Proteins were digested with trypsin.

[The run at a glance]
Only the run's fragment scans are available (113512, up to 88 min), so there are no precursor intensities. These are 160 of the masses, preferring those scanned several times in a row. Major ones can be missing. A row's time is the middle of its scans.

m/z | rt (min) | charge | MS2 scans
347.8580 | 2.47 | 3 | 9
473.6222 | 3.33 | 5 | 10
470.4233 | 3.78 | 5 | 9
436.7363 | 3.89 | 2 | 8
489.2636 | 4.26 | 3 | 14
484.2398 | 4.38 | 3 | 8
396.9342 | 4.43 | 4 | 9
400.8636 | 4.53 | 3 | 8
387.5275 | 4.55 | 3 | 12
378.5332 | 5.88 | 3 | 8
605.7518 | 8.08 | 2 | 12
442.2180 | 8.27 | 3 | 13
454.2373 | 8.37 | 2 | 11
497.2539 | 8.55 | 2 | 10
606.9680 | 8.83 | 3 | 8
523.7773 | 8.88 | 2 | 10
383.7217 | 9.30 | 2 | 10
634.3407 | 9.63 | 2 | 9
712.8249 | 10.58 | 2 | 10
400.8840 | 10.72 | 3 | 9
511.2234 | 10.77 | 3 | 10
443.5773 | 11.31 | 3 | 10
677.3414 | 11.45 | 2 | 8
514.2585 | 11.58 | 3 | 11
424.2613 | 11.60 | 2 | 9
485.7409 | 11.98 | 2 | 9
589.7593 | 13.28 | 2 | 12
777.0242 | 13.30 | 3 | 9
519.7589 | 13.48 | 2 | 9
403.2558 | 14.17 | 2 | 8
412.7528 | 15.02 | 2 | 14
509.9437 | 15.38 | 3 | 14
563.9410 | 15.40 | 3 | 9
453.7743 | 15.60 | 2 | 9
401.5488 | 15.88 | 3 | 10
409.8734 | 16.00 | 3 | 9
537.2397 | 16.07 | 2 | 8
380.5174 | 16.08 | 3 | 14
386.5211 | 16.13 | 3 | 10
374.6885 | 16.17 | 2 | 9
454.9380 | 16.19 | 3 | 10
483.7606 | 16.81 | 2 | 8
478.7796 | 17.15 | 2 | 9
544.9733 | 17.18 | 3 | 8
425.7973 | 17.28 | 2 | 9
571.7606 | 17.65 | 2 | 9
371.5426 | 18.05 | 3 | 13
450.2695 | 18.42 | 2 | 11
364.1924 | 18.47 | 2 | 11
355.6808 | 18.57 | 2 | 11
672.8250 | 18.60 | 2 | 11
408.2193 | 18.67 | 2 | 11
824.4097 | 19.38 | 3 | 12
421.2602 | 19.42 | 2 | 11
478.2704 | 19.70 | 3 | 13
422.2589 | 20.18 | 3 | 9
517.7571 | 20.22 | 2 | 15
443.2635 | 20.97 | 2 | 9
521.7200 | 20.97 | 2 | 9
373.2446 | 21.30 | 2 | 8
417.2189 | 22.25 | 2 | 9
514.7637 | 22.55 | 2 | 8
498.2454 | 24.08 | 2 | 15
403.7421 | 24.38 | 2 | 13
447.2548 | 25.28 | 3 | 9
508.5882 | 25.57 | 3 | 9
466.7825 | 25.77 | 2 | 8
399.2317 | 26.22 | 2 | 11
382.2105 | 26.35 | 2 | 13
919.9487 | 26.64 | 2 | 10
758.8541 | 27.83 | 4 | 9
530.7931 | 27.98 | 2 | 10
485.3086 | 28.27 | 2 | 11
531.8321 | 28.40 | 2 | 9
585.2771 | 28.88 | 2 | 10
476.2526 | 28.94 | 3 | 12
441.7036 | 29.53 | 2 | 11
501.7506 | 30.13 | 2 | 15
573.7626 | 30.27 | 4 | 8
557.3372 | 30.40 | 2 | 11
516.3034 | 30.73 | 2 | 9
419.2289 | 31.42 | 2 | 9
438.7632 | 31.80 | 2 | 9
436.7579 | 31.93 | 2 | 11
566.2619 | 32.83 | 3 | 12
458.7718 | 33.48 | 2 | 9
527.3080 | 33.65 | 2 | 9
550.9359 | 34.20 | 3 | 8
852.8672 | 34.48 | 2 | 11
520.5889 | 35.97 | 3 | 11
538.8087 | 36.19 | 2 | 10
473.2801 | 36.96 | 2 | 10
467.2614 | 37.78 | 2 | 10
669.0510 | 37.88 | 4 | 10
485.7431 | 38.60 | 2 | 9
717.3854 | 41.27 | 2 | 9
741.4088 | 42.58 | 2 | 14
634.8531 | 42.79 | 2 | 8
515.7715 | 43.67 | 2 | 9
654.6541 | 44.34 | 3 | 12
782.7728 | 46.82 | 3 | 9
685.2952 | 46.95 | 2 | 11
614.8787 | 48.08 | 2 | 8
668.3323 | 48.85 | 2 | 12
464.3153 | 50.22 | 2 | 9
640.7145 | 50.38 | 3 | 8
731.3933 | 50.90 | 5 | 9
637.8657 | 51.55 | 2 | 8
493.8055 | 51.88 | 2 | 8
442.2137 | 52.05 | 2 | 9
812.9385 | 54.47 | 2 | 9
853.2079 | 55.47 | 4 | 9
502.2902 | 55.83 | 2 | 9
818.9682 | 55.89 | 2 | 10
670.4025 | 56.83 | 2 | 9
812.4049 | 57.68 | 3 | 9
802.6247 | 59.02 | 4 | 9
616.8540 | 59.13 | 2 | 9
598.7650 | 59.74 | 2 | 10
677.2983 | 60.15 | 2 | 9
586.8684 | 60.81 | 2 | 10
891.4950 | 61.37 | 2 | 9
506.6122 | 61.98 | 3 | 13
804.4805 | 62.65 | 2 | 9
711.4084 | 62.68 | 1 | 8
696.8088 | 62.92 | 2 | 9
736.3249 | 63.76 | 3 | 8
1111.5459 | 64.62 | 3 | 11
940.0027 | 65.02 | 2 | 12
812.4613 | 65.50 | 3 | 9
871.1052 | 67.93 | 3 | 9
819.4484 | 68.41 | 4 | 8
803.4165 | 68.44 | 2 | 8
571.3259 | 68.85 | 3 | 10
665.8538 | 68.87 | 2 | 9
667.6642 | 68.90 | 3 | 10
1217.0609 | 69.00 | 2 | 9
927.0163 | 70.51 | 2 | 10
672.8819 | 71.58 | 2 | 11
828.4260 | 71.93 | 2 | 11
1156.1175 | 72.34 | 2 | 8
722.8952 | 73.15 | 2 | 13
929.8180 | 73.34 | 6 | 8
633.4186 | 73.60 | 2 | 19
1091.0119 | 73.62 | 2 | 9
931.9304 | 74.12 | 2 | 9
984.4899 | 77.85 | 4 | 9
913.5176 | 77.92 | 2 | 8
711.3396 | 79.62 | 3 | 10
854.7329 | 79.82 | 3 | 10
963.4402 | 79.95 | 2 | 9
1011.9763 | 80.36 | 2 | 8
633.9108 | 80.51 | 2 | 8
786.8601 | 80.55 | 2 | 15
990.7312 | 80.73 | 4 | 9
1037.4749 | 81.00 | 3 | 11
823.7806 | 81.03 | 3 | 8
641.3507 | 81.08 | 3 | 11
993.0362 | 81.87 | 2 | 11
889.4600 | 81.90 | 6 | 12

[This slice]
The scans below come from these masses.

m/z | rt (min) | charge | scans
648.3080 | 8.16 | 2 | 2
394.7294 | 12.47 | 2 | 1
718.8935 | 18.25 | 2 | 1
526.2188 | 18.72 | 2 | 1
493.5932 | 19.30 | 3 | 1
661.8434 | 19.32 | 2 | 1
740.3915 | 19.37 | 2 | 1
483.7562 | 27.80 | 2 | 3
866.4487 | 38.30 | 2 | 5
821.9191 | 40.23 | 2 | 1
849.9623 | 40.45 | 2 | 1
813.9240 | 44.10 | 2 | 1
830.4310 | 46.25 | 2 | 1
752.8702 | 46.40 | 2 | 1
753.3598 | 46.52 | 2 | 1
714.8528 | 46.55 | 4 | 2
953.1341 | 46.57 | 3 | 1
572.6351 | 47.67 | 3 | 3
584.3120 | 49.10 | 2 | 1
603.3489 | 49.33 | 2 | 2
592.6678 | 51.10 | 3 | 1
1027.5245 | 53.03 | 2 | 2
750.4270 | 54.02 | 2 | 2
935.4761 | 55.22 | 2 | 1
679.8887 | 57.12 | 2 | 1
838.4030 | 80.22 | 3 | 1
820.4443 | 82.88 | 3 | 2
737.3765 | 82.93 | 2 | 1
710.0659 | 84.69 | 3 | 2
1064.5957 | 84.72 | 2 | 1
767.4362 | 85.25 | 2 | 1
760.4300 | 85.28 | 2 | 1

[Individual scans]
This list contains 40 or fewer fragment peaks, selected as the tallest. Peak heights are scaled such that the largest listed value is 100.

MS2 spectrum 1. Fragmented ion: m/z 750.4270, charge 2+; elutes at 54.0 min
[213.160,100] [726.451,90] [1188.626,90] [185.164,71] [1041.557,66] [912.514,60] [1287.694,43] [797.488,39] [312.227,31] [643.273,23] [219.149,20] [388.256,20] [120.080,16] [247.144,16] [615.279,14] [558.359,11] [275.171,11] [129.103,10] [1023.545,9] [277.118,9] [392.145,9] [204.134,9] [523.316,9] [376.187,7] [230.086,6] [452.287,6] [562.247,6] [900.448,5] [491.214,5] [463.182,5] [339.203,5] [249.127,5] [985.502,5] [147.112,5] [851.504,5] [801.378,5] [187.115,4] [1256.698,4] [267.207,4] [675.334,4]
Assignments: 213.160 (b2), 726.451 (y8), 1188.626 (y12), 185.164 (a2), 1041.557 (y11), 912.514 (y10), 1287.694 (y13), 797.488 (y9), 312.227 (b3), 219.149 (internal VF-CO), 388.256 (y4), 120.080 (immonium F), 247.144 (internal VF), 558.359 (y6), 275.171 (y3), 129.103 (y1-H2O), 1023.545 (y11-H2O), 277.118 (internal FE), 392.145 (internal FED), 204.134 (y2), 376.187 (internal VFE), 452.287 (internal PAGIL), 491.214 (internal VFED), 463.182 (internal FEDA), 339.203 (internal PAGI), 147.112 (y1)
Call: VIVFEDAPAGILAGK (0.99)

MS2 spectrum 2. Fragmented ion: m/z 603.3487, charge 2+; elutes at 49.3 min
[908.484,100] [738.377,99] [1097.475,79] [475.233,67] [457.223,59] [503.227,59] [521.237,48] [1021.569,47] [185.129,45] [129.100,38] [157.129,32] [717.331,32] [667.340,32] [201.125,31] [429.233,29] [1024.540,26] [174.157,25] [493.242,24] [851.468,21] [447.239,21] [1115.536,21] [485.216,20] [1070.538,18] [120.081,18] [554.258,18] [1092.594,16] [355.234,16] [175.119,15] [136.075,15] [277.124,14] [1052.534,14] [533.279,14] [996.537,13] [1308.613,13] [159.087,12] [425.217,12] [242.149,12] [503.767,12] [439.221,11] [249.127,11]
Assignments: 908.484 (y8), 738.377 (y6), 1021.569 (y9), 185.129 (b2), 667.340 (y5), 851.468 (y7), 554.258 (y4), 1092.594 (y10), 355.234 (b4), 175.119 (y1), 136.075 (immonium Y), 425.217 (y3), 242.149 (internal ALG)
Call: LALGIALESYR (0.99)

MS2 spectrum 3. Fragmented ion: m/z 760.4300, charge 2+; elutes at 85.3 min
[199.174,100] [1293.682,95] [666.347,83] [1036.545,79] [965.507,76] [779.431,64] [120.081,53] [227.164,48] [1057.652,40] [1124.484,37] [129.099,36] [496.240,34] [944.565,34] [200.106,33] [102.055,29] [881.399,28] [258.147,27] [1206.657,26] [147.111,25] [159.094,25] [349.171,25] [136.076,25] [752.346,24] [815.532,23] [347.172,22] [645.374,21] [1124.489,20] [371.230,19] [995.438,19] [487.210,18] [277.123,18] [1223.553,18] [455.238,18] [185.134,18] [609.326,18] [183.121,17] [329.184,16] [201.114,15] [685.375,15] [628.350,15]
Assignments: 1293.682 (y12), 666.347 (y6), 1036.545 (y9), 965.507 (y8), 779.431 (y7), 120.081 (immonium F), 496.240 (y4), 258.147 (internal LSG), 1206.657 (y11), 147.111 (y1), 159.094 (immonium W), 349.171 (y3), 371.230 (b4), 609.326 (y5), 329.184 (internal SGLA)
Call: ILSGLAWLGLFSDK (0.99)

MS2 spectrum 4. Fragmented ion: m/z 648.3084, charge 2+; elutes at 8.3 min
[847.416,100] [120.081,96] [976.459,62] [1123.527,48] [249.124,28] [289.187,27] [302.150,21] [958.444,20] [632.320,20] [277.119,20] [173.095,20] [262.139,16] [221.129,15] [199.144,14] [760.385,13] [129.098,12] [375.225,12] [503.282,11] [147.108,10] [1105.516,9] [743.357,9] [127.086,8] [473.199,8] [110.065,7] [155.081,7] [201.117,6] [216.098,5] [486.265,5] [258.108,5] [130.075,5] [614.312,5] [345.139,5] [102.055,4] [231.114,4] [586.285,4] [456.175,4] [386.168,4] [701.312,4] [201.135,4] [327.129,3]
Assignments: 847.416 (y7), 120.081 (immonium F), 976.459 (y8), 1123.527 (y9), 249.124 (internal TF), 302.150 (b3-H2O), 958.444 (y8-H2O), 632.320 (y5), 277.119 (internal FE), 173.095 (b2), 262.139 (y2), 221.129 (internal TF-CO), 760.385 (y6), 375.225 (y3), 503.282 (y4), 1105.516 (y9-H2O), 743.357 (y6-NH3), 473.199 (internal SQEQ), 155.081 (b2-H2O), 216.098 (internal SQ), 258.108 (internal QE), 614.312 (y5-H2O), 345.139 (internal ESQ), 102.055 (immonium E), 231.114 (internal TF-H2O), 386.168 (internal QEQ), 327.129 (internal ESQ-H2O)
Call: ATFESQEQLDK (0.99)

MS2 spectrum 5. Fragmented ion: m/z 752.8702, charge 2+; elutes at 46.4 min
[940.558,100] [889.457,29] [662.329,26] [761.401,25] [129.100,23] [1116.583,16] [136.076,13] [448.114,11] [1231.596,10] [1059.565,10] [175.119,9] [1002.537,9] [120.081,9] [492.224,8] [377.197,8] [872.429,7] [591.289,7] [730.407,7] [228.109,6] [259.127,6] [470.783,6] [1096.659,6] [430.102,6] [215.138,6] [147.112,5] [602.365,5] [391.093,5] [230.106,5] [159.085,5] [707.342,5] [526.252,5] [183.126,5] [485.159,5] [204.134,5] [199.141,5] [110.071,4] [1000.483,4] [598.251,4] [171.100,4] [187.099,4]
Assignments: 889.457 (y8), 662.329 (y6), 761.401 (y7), 1116.583 (y11), 1059.565 (y10), 175.119 (y1), 1002.537 (y9), 492.224 (y4), 377.197 (y3), 872.429 (y8-NH3), 591.289 (y5), 485.159 (b6-NH3), 598.251 (b7-NH3)
Call: NGTDGGLQVAVDAMR selected as M+1 (0.95)

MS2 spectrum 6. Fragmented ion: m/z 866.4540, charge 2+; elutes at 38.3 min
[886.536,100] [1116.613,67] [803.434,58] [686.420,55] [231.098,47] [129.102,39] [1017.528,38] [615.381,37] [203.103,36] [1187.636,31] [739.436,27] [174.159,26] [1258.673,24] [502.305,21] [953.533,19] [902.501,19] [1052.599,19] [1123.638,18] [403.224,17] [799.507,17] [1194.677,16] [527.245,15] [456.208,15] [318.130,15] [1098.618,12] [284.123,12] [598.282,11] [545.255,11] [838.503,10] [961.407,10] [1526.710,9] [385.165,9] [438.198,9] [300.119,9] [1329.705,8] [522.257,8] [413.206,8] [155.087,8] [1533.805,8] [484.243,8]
Assignments: 803.434 (y7), 129.102 (y1-H2O), 1017.528 (y9), 1187.636 (y11), 739.436 (y7-CH4SO), 1258.673 (y12), 953.533 (y9-CH4SO), 902.501 (y8), 1052.599 (y10-CH4SO), 1123.638 (y11-CH4SO), 1194.677 (y12-CH4SO), 527.245 (b6-H2O), 456.208 (b5-H2O), 284.123 (b3-H2O), 598.282 (b7-H2O), 545.255 (b6), 838.503 (y8-CH4SO), 1329.705 (y13), 522.257 (y4)
Call: ATETAAAVDVPALEM[+15.9949]VK (0.90)

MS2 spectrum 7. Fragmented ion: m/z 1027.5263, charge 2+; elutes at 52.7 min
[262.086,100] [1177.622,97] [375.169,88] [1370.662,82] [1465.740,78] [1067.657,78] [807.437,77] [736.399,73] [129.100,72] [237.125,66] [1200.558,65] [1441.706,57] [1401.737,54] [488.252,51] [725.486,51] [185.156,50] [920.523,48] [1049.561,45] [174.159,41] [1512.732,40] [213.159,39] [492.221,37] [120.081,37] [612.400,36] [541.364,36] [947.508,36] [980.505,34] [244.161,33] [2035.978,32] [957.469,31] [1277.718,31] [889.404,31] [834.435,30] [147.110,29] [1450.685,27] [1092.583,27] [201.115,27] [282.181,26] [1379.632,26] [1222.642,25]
Assignments: 1370.662 (y12), 1200.558 (y10), 1441.706 (y13), 1512.732 (y14), 213.159 (b2), 957.469 (y8), 147.110 (y1), 282.181 (b3-H2O)
Call: VLSLEAAGIDQTTYNSIMK (0.90)

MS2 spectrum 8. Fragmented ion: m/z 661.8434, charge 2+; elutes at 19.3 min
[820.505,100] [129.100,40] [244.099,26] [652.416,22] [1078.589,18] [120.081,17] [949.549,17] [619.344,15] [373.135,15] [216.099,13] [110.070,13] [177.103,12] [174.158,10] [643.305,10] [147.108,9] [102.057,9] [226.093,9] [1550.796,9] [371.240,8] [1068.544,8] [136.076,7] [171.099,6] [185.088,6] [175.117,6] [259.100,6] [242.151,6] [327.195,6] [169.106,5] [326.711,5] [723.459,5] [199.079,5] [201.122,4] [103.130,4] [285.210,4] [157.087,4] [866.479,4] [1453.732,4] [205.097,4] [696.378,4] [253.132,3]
Assignments: 820.505 (y8), 652.416 (y6), 1078.589 (y10), 949.549 (y9), 373.135 (b3), 216.099 (a2), 371.240 (y3), 175.117 (y1), 326.711 (y6 2+), 723.459 (y7)
Call: NEEEPAPALPVR selected as M+1 (0.99)

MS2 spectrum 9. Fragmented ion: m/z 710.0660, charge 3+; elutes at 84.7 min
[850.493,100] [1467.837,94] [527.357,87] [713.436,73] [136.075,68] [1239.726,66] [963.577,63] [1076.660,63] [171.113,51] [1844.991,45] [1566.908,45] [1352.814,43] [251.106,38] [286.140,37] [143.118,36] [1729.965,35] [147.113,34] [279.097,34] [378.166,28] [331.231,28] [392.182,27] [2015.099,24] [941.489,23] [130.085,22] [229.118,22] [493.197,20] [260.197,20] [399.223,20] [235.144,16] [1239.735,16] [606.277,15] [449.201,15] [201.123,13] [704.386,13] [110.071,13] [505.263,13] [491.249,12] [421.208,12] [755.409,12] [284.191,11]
Assignments: 850.493 (y7), 1467.837 (y12), 527.357 (y5), 713.436 (y6), 136.075 (immonium Y), 1239.726 (y10), 963.577 (y8), 1076.660 (y9), 171.113 (b2), 1844.991 (y15), 1566.908 (y13), 1352.814 (y11), 286.140 (internal GLD), 143.118 (a2), 1729.965 (y14), 147.113 (y1), 279.097 (internal DY), 378.166 (internal DYV), 331.231 (y3), 392.182 (internal LDY), 2015.099 (y17), 130.085 (y1-NH3), 229.118 (internal LD), 260.197 (y2), 399.223 (b4), 449.201 (internal GLDY), 201.123 (internal LD-CO), 704.386 (parent-NH3 3+), 110.071 (immonium H), 505.263 (internal DLYL), 491.249 (internal LDYV)
Call: LGLDYVDLYLIHWPVALK (0.99)

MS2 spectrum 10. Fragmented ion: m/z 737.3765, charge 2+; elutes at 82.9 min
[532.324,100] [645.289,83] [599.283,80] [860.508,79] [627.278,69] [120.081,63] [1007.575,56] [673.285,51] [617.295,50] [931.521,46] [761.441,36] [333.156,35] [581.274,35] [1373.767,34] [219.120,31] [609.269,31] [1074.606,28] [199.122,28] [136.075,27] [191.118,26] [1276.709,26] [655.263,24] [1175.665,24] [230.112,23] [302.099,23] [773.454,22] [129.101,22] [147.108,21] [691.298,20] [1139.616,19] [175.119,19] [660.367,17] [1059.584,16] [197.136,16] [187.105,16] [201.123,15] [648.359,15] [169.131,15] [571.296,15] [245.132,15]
Assignments: 931.521 (y9), 302.099 (b3), 773.454 (y7), 175.119 (y1), 660.367 (y6), 1059.584 (y10)
Call: ADDLQSALGLDSLR (0.85)

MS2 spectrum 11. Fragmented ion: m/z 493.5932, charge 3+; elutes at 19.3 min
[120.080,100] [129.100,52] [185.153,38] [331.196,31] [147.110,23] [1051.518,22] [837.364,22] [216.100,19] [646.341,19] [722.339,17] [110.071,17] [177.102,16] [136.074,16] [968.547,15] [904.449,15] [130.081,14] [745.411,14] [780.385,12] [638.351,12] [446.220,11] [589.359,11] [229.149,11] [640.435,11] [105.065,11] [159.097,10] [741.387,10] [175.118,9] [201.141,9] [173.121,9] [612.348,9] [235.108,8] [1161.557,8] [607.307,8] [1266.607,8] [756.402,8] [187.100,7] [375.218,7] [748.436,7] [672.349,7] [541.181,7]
Assignments: 120.080 (immonium F), 147.110 (y1), 1051.518 (y8), 110.071 (immonium H), 136.074 (immonium Y), 904.449 (y7), 741.387 (y6), 612.348 (y5), 1161.557 (y9-H2O), 1266.607 (y10)
Call: VLSQFYEHTLNK (0.99)
Looks chimeric with: QLVSLDPSK/2 at m/z 493.78, with 331.196 (y3), 446.220 (y4), 646.341 (y6), 745.411 (y7)

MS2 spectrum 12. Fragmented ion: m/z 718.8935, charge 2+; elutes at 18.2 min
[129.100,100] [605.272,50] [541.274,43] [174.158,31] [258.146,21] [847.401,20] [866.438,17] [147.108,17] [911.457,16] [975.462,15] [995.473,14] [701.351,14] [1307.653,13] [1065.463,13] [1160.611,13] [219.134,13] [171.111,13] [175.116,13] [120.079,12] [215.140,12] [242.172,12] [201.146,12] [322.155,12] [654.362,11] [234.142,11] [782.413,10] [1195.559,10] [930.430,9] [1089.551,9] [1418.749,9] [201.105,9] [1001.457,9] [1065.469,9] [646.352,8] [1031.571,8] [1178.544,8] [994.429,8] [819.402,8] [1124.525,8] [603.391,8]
Assignments: 701.351 (b6-H2O), 1160.611 (y10), 120.079 (immonium F), 234.142 (y2), 1089.551 (b9), 1031.571 (y9)
Call: KFESVQEQILSK selected as M+1 (0.85)

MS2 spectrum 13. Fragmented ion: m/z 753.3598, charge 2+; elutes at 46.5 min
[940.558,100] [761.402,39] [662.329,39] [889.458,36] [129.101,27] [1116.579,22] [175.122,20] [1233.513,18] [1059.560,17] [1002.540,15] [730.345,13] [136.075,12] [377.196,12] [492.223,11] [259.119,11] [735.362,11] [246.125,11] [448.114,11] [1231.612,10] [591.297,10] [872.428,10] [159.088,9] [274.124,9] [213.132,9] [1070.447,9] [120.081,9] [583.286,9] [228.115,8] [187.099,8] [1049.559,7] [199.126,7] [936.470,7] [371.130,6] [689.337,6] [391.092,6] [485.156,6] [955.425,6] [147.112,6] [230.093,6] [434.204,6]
Assignments: 761.402 (y7), 662.329 (y6), 889.458 (y8), 1116.579 (y11), 175.122 (y1), 1059.560 (y10), 1002.540 (y9), 377.196 (y3), 492.223 (y4), 1231.612 (y12), 591.297 (y5), 872.428 (y8-NH3), 485.156 (b6-H2O)
Call: N[+0.9840]GTDGGLQVAVDAMR selected as M+1 (0.90)

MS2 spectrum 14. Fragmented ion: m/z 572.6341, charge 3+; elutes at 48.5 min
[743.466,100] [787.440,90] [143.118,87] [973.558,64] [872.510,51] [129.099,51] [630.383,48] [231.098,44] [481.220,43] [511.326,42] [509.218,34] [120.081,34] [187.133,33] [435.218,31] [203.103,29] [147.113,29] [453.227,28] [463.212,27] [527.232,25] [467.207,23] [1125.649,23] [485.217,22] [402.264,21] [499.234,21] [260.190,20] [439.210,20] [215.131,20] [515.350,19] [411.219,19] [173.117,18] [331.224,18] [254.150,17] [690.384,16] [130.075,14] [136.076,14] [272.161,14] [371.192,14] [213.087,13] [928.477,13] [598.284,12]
Assignments: 787.440 (y7), 147.113 (y1), 690.384 (y6), 598.284 (b7-H2O)
Call: ATETAAAVDVPALEMVK (0.60)

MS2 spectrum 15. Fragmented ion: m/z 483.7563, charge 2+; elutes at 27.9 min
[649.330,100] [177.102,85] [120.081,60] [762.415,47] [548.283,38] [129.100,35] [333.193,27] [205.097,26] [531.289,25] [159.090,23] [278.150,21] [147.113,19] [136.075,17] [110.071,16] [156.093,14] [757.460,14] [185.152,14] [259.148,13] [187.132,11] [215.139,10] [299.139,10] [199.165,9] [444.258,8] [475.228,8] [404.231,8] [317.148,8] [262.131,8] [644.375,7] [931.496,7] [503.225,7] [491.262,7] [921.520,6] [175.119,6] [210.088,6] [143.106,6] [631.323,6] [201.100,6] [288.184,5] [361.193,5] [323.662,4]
Assignments: 649.330 (y6), 177.102 (a2), 120.081 (immonium F), 762.415 (y7), 548.283 (y5), 333.193 (y2), 205.097 (b2), 159.090 (immonium W), 147.113 (y1), 215.139 (internal IT), 404.231 (y3), 317.148 (internal TGSA), 491.262 (y4), 631.323 (y6-H2O)
Call: GFITGSAWK (0.99)

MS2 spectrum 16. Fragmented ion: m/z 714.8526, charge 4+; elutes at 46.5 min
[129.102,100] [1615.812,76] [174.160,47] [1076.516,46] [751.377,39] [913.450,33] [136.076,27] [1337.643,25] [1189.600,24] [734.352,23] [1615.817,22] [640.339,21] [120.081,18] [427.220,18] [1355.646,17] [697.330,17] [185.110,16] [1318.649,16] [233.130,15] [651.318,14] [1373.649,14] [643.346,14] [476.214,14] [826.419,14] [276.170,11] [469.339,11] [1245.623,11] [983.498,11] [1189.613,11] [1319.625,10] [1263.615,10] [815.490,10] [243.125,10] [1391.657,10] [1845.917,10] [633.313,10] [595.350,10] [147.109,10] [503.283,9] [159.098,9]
Assignments: 129.102 (y1-H2O), 1615.812 (y14), 1076.516 (y9), 751.377 (b6), 913.450 (y8), 136.076 (immonium Y), 1189.600 (y10), 734.352 (b6-NH3), 640.339 (y6), 120.081 (immonium F), 427.220 (internal EPSL), 1355.646 (b23 2+), 1318.649 (y11), 476.214 (internal PTYN), 826.419 (y7), 276.170 (b2), 1845.917 (y16), 503.283 (y5)
Call: FKPTYNPYTEPSLEIYSWHEGLGK (0.99)

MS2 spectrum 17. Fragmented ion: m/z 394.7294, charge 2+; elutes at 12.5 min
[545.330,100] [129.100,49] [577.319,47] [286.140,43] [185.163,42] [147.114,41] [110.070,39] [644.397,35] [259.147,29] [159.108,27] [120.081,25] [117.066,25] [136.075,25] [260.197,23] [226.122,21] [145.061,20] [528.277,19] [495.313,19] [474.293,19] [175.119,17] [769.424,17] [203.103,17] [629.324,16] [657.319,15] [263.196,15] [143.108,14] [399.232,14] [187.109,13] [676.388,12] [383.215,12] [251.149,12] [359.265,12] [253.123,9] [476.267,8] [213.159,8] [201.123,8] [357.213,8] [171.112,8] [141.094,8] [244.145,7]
Assignments: 545.330 (y5), 286.140 (internal VAD), 147.114 (y1), 644.397 (y6), 117.066 (a2), 260.197 (y2), 226.122 (b3-H2O), 145.061 (b2), 474.293 (y4), 359.265 (y3), 357.213 (y7-H2O 2+)
Call: GSVADVIK (0.99)

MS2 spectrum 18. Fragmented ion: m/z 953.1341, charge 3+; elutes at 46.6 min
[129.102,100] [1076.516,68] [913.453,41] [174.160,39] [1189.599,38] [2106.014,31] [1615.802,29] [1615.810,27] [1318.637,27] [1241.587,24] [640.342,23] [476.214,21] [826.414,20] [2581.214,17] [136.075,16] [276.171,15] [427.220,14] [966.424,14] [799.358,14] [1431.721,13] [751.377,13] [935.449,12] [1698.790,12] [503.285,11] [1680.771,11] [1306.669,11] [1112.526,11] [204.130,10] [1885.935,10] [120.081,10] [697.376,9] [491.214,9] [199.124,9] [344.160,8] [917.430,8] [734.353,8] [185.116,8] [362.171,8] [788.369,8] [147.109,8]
Assignments: 129.102 (y1-H2O), 1076.516 (y9), 913.453 (y8), 1189.599 (y10), 2106.014 (y18), 1615.810 (y14), 1318.637 (y11), 1241.587 (b10), 640.342 (y6), 476.214 (internal PTYN), 826.414 (y7), 2581.214 (y22), 136.075 (immonium Y), 276.171 (b2), 427.220 (internal EPSL), 1431.721 (y12), 751.377 (b6), 503.285 (y5), 1112.526 (b9), 120.081 (immonium F), 491.214 (internal PYTE), 344.160 (internal PTY-H2O), 734.353 (b6-NH3), 362.171 (internal PTY)
Call: FKPTYNPYTEPSLEIYSWHEGLGK selected as M+1 (0.99)

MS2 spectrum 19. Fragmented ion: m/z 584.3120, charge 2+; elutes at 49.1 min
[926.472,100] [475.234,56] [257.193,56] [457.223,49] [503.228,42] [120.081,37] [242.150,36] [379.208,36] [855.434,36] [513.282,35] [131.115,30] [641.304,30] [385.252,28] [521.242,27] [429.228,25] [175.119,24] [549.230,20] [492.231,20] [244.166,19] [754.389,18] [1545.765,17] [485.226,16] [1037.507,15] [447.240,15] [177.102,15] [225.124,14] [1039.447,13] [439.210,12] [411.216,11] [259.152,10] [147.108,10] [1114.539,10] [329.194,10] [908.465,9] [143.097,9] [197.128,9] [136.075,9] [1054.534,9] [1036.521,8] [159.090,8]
Assignments: 926.472 (y8), 120.081 (immonium F), 242.150 (b2), 379.208 (y3), 855.434 (y7), 641.304 (y5), 175.119 (y1), 754.389 (y6), 1037.507 (y9-NH3), 225.124 (b2-NH3), 908.465 (y8-H2O), 1054.534 (y9), 1036.521 (y9-H2O)
Call: LQATIFDGFR (0.99)

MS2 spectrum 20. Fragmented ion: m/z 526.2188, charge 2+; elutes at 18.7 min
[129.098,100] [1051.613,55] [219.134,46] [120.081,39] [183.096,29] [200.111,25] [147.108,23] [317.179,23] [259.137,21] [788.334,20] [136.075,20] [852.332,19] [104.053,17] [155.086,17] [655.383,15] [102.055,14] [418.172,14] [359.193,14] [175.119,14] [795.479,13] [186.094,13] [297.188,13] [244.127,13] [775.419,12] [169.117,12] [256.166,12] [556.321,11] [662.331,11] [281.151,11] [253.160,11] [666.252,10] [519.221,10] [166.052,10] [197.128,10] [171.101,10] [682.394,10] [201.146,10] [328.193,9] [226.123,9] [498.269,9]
Assignments: 120.081 (immonium F), 788.334 (y6-CH4SO), 852.332 (y6), 104.053 (immonium M), 418.172 (y3), 666.252 (y5), 519.221 (y4)
Call: AQWM[+15.9949]THFD (0.85)

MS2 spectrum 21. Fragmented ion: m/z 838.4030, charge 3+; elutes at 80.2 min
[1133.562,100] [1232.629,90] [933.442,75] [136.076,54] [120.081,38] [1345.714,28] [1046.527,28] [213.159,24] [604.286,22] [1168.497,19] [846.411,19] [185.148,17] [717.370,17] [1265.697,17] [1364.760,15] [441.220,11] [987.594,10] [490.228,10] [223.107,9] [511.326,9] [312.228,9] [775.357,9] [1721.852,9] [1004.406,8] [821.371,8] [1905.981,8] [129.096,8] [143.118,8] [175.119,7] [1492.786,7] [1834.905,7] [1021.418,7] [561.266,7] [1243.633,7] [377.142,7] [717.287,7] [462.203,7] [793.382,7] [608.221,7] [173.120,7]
Assignments: 1133.562 (y9), 1232.629 (y10), 933.442 (y7), 136.076 (immonium Y), 120.081 (immonium F), 1345.714 (y11), 1046.527 (y8), 213.159 (internal IV), 604.286 (y4), 1168.497 (b10), 846.411 (y6), 717.370 (y5), 441.220 (y3), 490.228 (internal LDNF), 223.107 (a2), 1721.852 (y14), 1004.406 (b9-NH3), 1905.981 (y16), 175.119 (y1), 1492.786 (y12), 1021.418 (b9)
Call: YSNNEALDNFIVSISEIYHER (0.99)

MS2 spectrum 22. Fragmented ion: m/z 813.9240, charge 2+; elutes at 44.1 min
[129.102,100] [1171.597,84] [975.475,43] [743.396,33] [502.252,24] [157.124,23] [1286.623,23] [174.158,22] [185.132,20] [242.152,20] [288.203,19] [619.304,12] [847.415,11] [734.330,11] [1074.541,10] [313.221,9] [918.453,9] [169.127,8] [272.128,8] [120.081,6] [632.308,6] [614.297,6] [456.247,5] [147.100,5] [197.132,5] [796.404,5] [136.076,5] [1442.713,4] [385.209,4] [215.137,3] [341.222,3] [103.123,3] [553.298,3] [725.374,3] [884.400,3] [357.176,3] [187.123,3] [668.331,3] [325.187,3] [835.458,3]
Assignments: 1171.597 (y11), 975.475 (y9), 1286.623 (y12), 185.132 (b2), 242.152 (b3), 288.203 (y2), 619.304 (y5), 847.415 (y7), 734.330 (y6), 1074.541 (y10), 313.221 (a4), 918.453 (y8), 456.247 (b5), 1442.713 (y14), 385.209 (internal LGVD), 341.222 (b4), 553.298 (b6), 357.176 (internal GAID), 325.187 (internal PVGA)
Call: ALGVDPVGAIDSEDIR (0.99)

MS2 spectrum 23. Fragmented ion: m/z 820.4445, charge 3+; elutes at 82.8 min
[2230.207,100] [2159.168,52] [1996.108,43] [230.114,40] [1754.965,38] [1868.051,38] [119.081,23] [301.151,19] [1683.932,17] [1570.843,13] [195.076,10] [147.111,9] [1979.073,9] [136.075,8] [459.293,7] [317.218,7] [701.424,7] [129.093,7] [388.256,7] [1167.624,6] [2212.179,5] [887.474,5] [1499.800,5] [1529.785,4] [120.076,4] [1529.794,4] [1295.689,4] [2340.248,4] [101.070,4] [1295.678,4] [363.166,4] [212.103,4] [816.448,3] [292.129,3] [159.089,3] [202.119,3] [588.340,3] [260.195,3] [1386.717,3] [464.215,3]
Assignments: 2230.207 (y21), 2159.168 (y20), 1996.108 (y19), 230.114 (b2), 1754.965 (y17), 1868.051 (y18), 301.151 (b3), 1683.932 (y16), 1570.843 (y15), 147.111 (y1), 1979.073 (y19-NH3), 136.075 (immonium Y), 459.293 (y5), 317.218 (y3), 701.424 (y7), 388.256 (y4), 2212.179 (y21-H2O), 1499.800 (y14), 2340.248 (y22-H2O), 101.070 (immonium Q), 363.166 (internal QAY), 212.103 (b2-H2O), 816.448 (y8), 292.129 (internal YQ), 202.119 (a2), 588.340 (y6), 260.195 (y2), 1386.717 (y13), 464.215 (b4)
Call: TQAYQLALAIRDEVADLEAAGIK (0.99)

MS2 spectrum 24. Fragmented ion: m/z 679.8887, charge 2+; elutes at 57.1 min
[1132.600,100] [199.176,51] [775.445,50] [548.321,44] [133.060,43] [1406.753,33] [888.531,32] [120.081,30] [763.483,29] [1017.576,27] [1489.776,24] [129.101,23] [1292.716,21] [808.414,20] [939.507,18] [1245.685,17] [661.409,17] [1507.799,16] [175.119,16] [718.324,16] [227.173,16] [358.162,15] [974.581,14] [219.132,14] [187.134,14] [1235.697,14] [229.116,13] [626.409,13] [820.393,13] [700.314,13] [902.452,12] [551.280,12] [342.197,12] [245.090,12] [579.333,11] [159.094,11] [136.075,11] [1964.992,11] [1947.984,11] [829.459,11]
Assignments: 1132.600 (y9), 775.445 (y6), 548.321 (y4), 888.531 (y7), 1017.576 (y8), 1245.685 (y10), 661.409 (y5), 175.119 (y1), 227.173 (b2), 358.162 (internal LDE), 136.075 (immonium Y)
Call: ILDELNLPLYR (0.99)

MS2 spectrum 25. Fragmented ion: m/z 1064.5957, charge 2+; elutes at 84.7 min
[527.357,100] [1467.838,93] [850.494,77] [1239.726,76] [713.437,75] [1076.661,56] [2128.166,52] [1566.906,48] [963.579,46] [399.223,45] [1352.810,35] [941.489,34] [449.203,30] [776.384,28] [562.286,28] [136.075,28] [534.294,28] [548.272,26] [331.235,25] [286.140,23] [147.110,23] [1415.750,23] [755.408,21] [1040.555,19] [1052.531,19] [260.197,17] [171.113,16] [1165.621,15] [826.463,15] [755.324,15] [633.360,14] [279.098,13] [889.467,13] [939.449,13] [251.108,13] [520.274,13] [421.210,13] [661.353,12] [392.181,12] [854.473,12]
Same neutral mass as scan 9, at another charge and at about the same time. The peaks in common include that scan's y6, y7, y8, y9, y10, y11, y12 and y13.
Assignments: 527.357 (y5), 1467.838 (y12), 850.494 (y7), 1239.726 (y10), 713.437 (y6), 1076.661 (y9), 1566.906 (y13), 963.579 (y8), 399.223 (b4), 1352.810 (y11), 449.203 (internal GLDY), 776.384 (b7), 562.286 (b5), 136.075 (immonium Y), 534.294 (a5), 331.235 (y3), 286.140 (internal GLD), 147.110 (y1), 1415.750 (b12), 1052.531 (b9), 260.197 (y2), 171.113 (b2), 1165.621 (b10), 633.360 (a6), 279.098 (internal DY), 889.467 (b8), 661.353 (b6), 392.181 (internal LDY)
Call: LGLDYVDLYLIHWPVALK (0.99)

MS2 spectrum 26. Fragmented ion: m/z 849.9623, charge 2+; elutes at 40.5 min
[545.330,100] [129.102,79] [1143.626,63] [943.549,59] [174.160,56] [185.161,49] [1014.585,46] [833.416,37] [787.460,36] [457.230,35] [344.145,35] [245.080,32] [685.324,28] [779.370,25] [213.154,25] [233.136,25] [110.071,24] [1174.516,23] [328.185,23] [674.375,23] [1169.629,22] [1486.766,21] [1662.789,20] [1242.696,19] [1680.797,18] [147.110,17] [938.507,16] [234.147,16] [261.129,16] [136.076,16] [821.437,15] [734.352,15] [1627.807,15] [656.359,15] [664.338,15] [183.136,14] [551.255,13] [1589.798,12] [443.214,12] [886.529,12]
Assignments: 545.330 (y5), 129.102 (y1-H2O), 1143.626 (y11), 943.549 (y9), 1014.585 (y10), 787.460 (y7), 457.230 (b4), 344.145 (internal VDE), 245.080 (internal DE), 328.185 (b3), 674.375 (y6), 1486.766 (y14), 1242.696 (y12), 147.110 (y1), 234.147 (y2), 656.359 (y6-H2O), 443.214 (internal VDEV), 886.529 (y8)
Call: IVDEVEAGVLEPTISK (0.99)

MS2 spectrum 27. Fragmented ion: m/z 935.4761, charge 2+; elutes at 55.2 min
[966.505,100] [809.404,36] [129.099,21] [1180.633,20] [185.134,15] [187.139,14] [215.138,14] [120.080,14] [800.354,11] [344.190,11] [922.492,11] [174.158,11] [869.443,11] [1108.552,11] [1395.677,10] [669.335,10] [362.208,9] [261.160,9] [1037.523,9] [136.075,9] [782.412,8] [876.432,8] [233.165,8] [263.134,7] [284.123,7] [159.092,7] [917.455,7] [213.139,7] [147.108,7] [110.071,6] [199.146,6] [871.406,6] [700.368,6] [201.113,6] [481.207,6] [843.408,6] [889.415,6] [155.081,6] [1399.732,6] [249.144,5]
Assignments: 809.404 (y7), 120.080 (immonium F), 922.492 (y8), 1108.552 (y10), 1395.677 (y13), 362.208 (b3), 261.160 (b2), 1037.523 (y9), 136.075 (immonium Y), 233.165 (a2)
Call: IFTISEAADIPSIDYSK (0.90)

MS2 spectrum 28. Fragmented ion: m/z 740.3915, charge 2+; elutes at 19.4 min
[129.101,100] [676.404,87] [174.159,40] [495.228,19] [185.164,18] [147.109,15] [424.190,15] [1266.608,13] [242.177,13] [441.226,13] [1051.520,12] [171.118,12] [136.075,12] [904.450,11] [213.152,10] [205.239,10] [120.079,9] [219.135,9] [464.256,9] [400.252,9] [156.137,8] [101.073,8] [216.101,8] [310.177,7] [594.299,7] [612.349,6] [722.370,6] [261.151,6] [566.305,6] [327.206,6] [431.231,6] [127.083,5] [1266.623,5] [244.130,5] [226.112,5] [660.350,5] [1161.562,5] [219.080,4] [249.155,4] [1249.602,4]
Assignments: 129.101 (y1-H2O), 185.164 (a2), 1266.608 (y10), 1051.520 (y8), 136.075 (immonium Y), 904.450 (y7), 120.079 (immonium F), 612.349 (y5), 261.151 (y2), 244.130 (y2-NH3), 1161.562 (y9-H2O)
Call: VLSQFYEHTLNK selected as M+1 (0.90)

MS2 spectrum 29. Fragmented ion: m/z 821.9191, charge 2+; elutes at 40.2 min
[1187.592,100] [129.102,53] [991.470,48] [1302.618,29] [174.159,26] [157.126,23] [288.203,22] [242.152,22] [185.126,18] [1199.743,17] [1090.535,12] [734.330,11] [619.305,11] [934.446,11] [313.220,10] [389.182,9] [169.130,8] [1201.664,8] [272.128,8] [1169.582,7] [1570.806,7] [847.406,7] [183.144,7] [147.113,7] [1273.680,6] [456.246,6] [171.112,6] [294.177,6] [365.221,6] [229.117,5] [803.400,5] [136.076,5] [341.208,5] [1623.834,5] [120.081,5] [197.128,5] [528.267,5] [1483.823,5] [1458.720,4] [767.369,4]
Assignments: nothing assigned
Call: unidentified

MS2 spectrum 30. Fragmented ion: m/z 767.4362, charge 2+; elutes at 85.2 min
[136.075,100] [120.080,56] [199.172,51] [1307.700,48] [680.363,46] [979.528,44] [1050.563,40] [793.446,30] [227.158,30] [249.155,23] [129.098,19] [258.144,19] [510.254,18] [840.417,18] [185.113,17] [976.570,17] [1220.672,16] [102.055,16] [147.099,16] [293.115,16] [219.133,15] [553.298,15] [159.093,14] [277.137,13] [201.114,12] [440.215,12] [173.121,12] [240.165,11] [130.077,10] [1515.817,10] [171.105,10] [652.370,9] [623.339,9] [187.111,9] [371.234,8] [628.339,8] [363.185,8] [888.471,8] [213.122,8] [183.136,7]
Assignments: nothing assigned
Call: none found

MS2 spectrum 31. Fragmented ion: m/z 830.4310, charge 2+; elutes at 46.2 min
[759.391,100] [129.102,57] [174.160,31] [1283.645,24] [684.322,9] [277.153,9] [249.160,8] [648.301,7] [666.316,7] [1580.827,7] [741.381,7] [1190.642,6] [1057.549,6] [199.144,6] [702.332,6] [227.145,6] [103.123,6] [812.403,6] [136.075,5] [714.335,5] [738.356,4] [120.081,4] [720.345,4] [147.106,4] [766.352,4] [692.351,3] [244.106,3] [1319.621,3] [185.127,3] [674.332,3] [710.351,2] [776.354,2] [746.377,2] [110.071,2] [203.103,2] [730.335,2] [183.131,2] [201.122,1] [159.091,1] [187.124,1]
Assignments: nothing assigned
Call: unidentified

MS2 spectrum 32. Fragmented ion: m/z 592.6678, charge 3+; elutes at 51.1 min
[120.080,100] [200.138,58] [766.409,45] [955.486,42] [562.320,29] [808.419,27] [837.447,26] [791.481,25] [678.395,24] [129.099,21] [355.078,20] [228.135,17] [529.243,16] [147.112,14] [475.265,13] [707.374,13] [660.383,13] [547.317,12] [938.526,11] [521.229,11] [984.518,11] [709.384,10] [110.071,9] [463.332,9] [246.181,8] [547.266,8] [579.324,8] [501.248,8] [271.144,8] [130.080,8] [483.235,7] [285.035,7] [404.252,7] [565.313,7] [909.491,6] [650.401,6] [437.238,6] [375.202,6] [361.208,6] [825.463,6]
Assignments: 120.080 (immonium F), 766.409 (y8), 562.320 (y6), 837.447 (y9), 791.481 (b8), 678.395 (b7), 147.112 (y1), 660.383 (b7-H2O), 984.518 (y10), 709.384 (y7), 110.071 (immonium H), 579.324 (b6), 404.252 (y4), 650.401 (a7), 375.202 (y8-NH3 2+)
Call: LGAIHSVIFAGFSAGSLK selected as M+1 (0.99)

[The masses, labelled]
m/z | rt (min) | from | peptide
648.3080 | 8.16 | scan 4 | ATFESQEQLDK
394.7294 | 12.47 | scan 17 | GSVADVIK
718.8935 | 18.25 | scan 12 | KFESVQEQILSK selected as M+1
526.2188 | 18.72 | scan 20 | AQWM[+15.9949]THFD
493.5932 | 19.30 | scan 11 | VLSQFYEHTLNK
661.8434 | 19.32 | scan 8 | NEEEPAPALPVR selected as M+1
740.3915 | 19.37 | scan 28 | VLSQFYEHTLNK selected as M+1
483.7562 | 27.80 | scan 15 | GFITGSAWK
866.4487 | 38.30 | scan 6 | ATETAAAVDVPALEM[+15.9949]VK
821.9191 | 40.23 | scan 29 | not assigned
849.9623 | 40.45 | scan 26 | IVDEVEAGVLEPTISK
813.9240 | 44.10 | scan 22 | ALGVDPVGAIDSEDIR
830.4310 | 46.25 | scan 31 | not assigned
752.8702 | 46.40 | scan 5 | NGTDGGLQVAVDAMR selected as M+1
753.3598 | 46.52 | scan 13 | N[+0.9840]GTDGGLQVAVDAMR selected as M+1
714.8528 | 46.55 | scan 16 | FKPTYNPYTEPSLEIYSWHEGLGK
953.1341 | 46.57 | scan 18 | FKPTYNPYTEPSLEIYSWHEGLGK selected as M+1
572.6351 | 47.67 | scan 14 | ATETAAAVDVPALEMVK (uncertain)
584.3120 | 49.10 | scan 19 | LQATIFDGFR
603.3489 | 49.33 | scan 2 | LALGIALESYR
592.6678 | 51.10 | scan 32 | LGAIHSVIFAGFSAGSLK selected as M+1
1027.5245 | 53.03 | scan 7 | VLSLEAAGIDQTTYNSIMK
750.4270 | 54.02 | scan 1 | VIVFEDAPAGILAGK
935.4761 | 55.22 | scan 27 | IFTISEAADIPSIDYSK
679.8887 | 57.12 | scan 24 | ILDELNLPLYR
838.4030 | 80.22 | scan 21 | YSNNEALDNFIVSISEIYHER
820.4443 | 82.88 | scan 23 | TQAYQLALAIRDEVADLEAAGIK
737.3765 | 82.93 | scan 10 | ADDLQSALGLDSLR
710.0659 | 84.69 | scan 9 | LGLDYVDLYLIHWPVALK
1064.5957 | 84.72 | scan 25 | LGLDYVDLYLIHWPVALK
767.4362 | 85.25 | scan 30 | not assigned
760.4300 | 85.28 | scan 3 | ILSGLAWLGLFSDK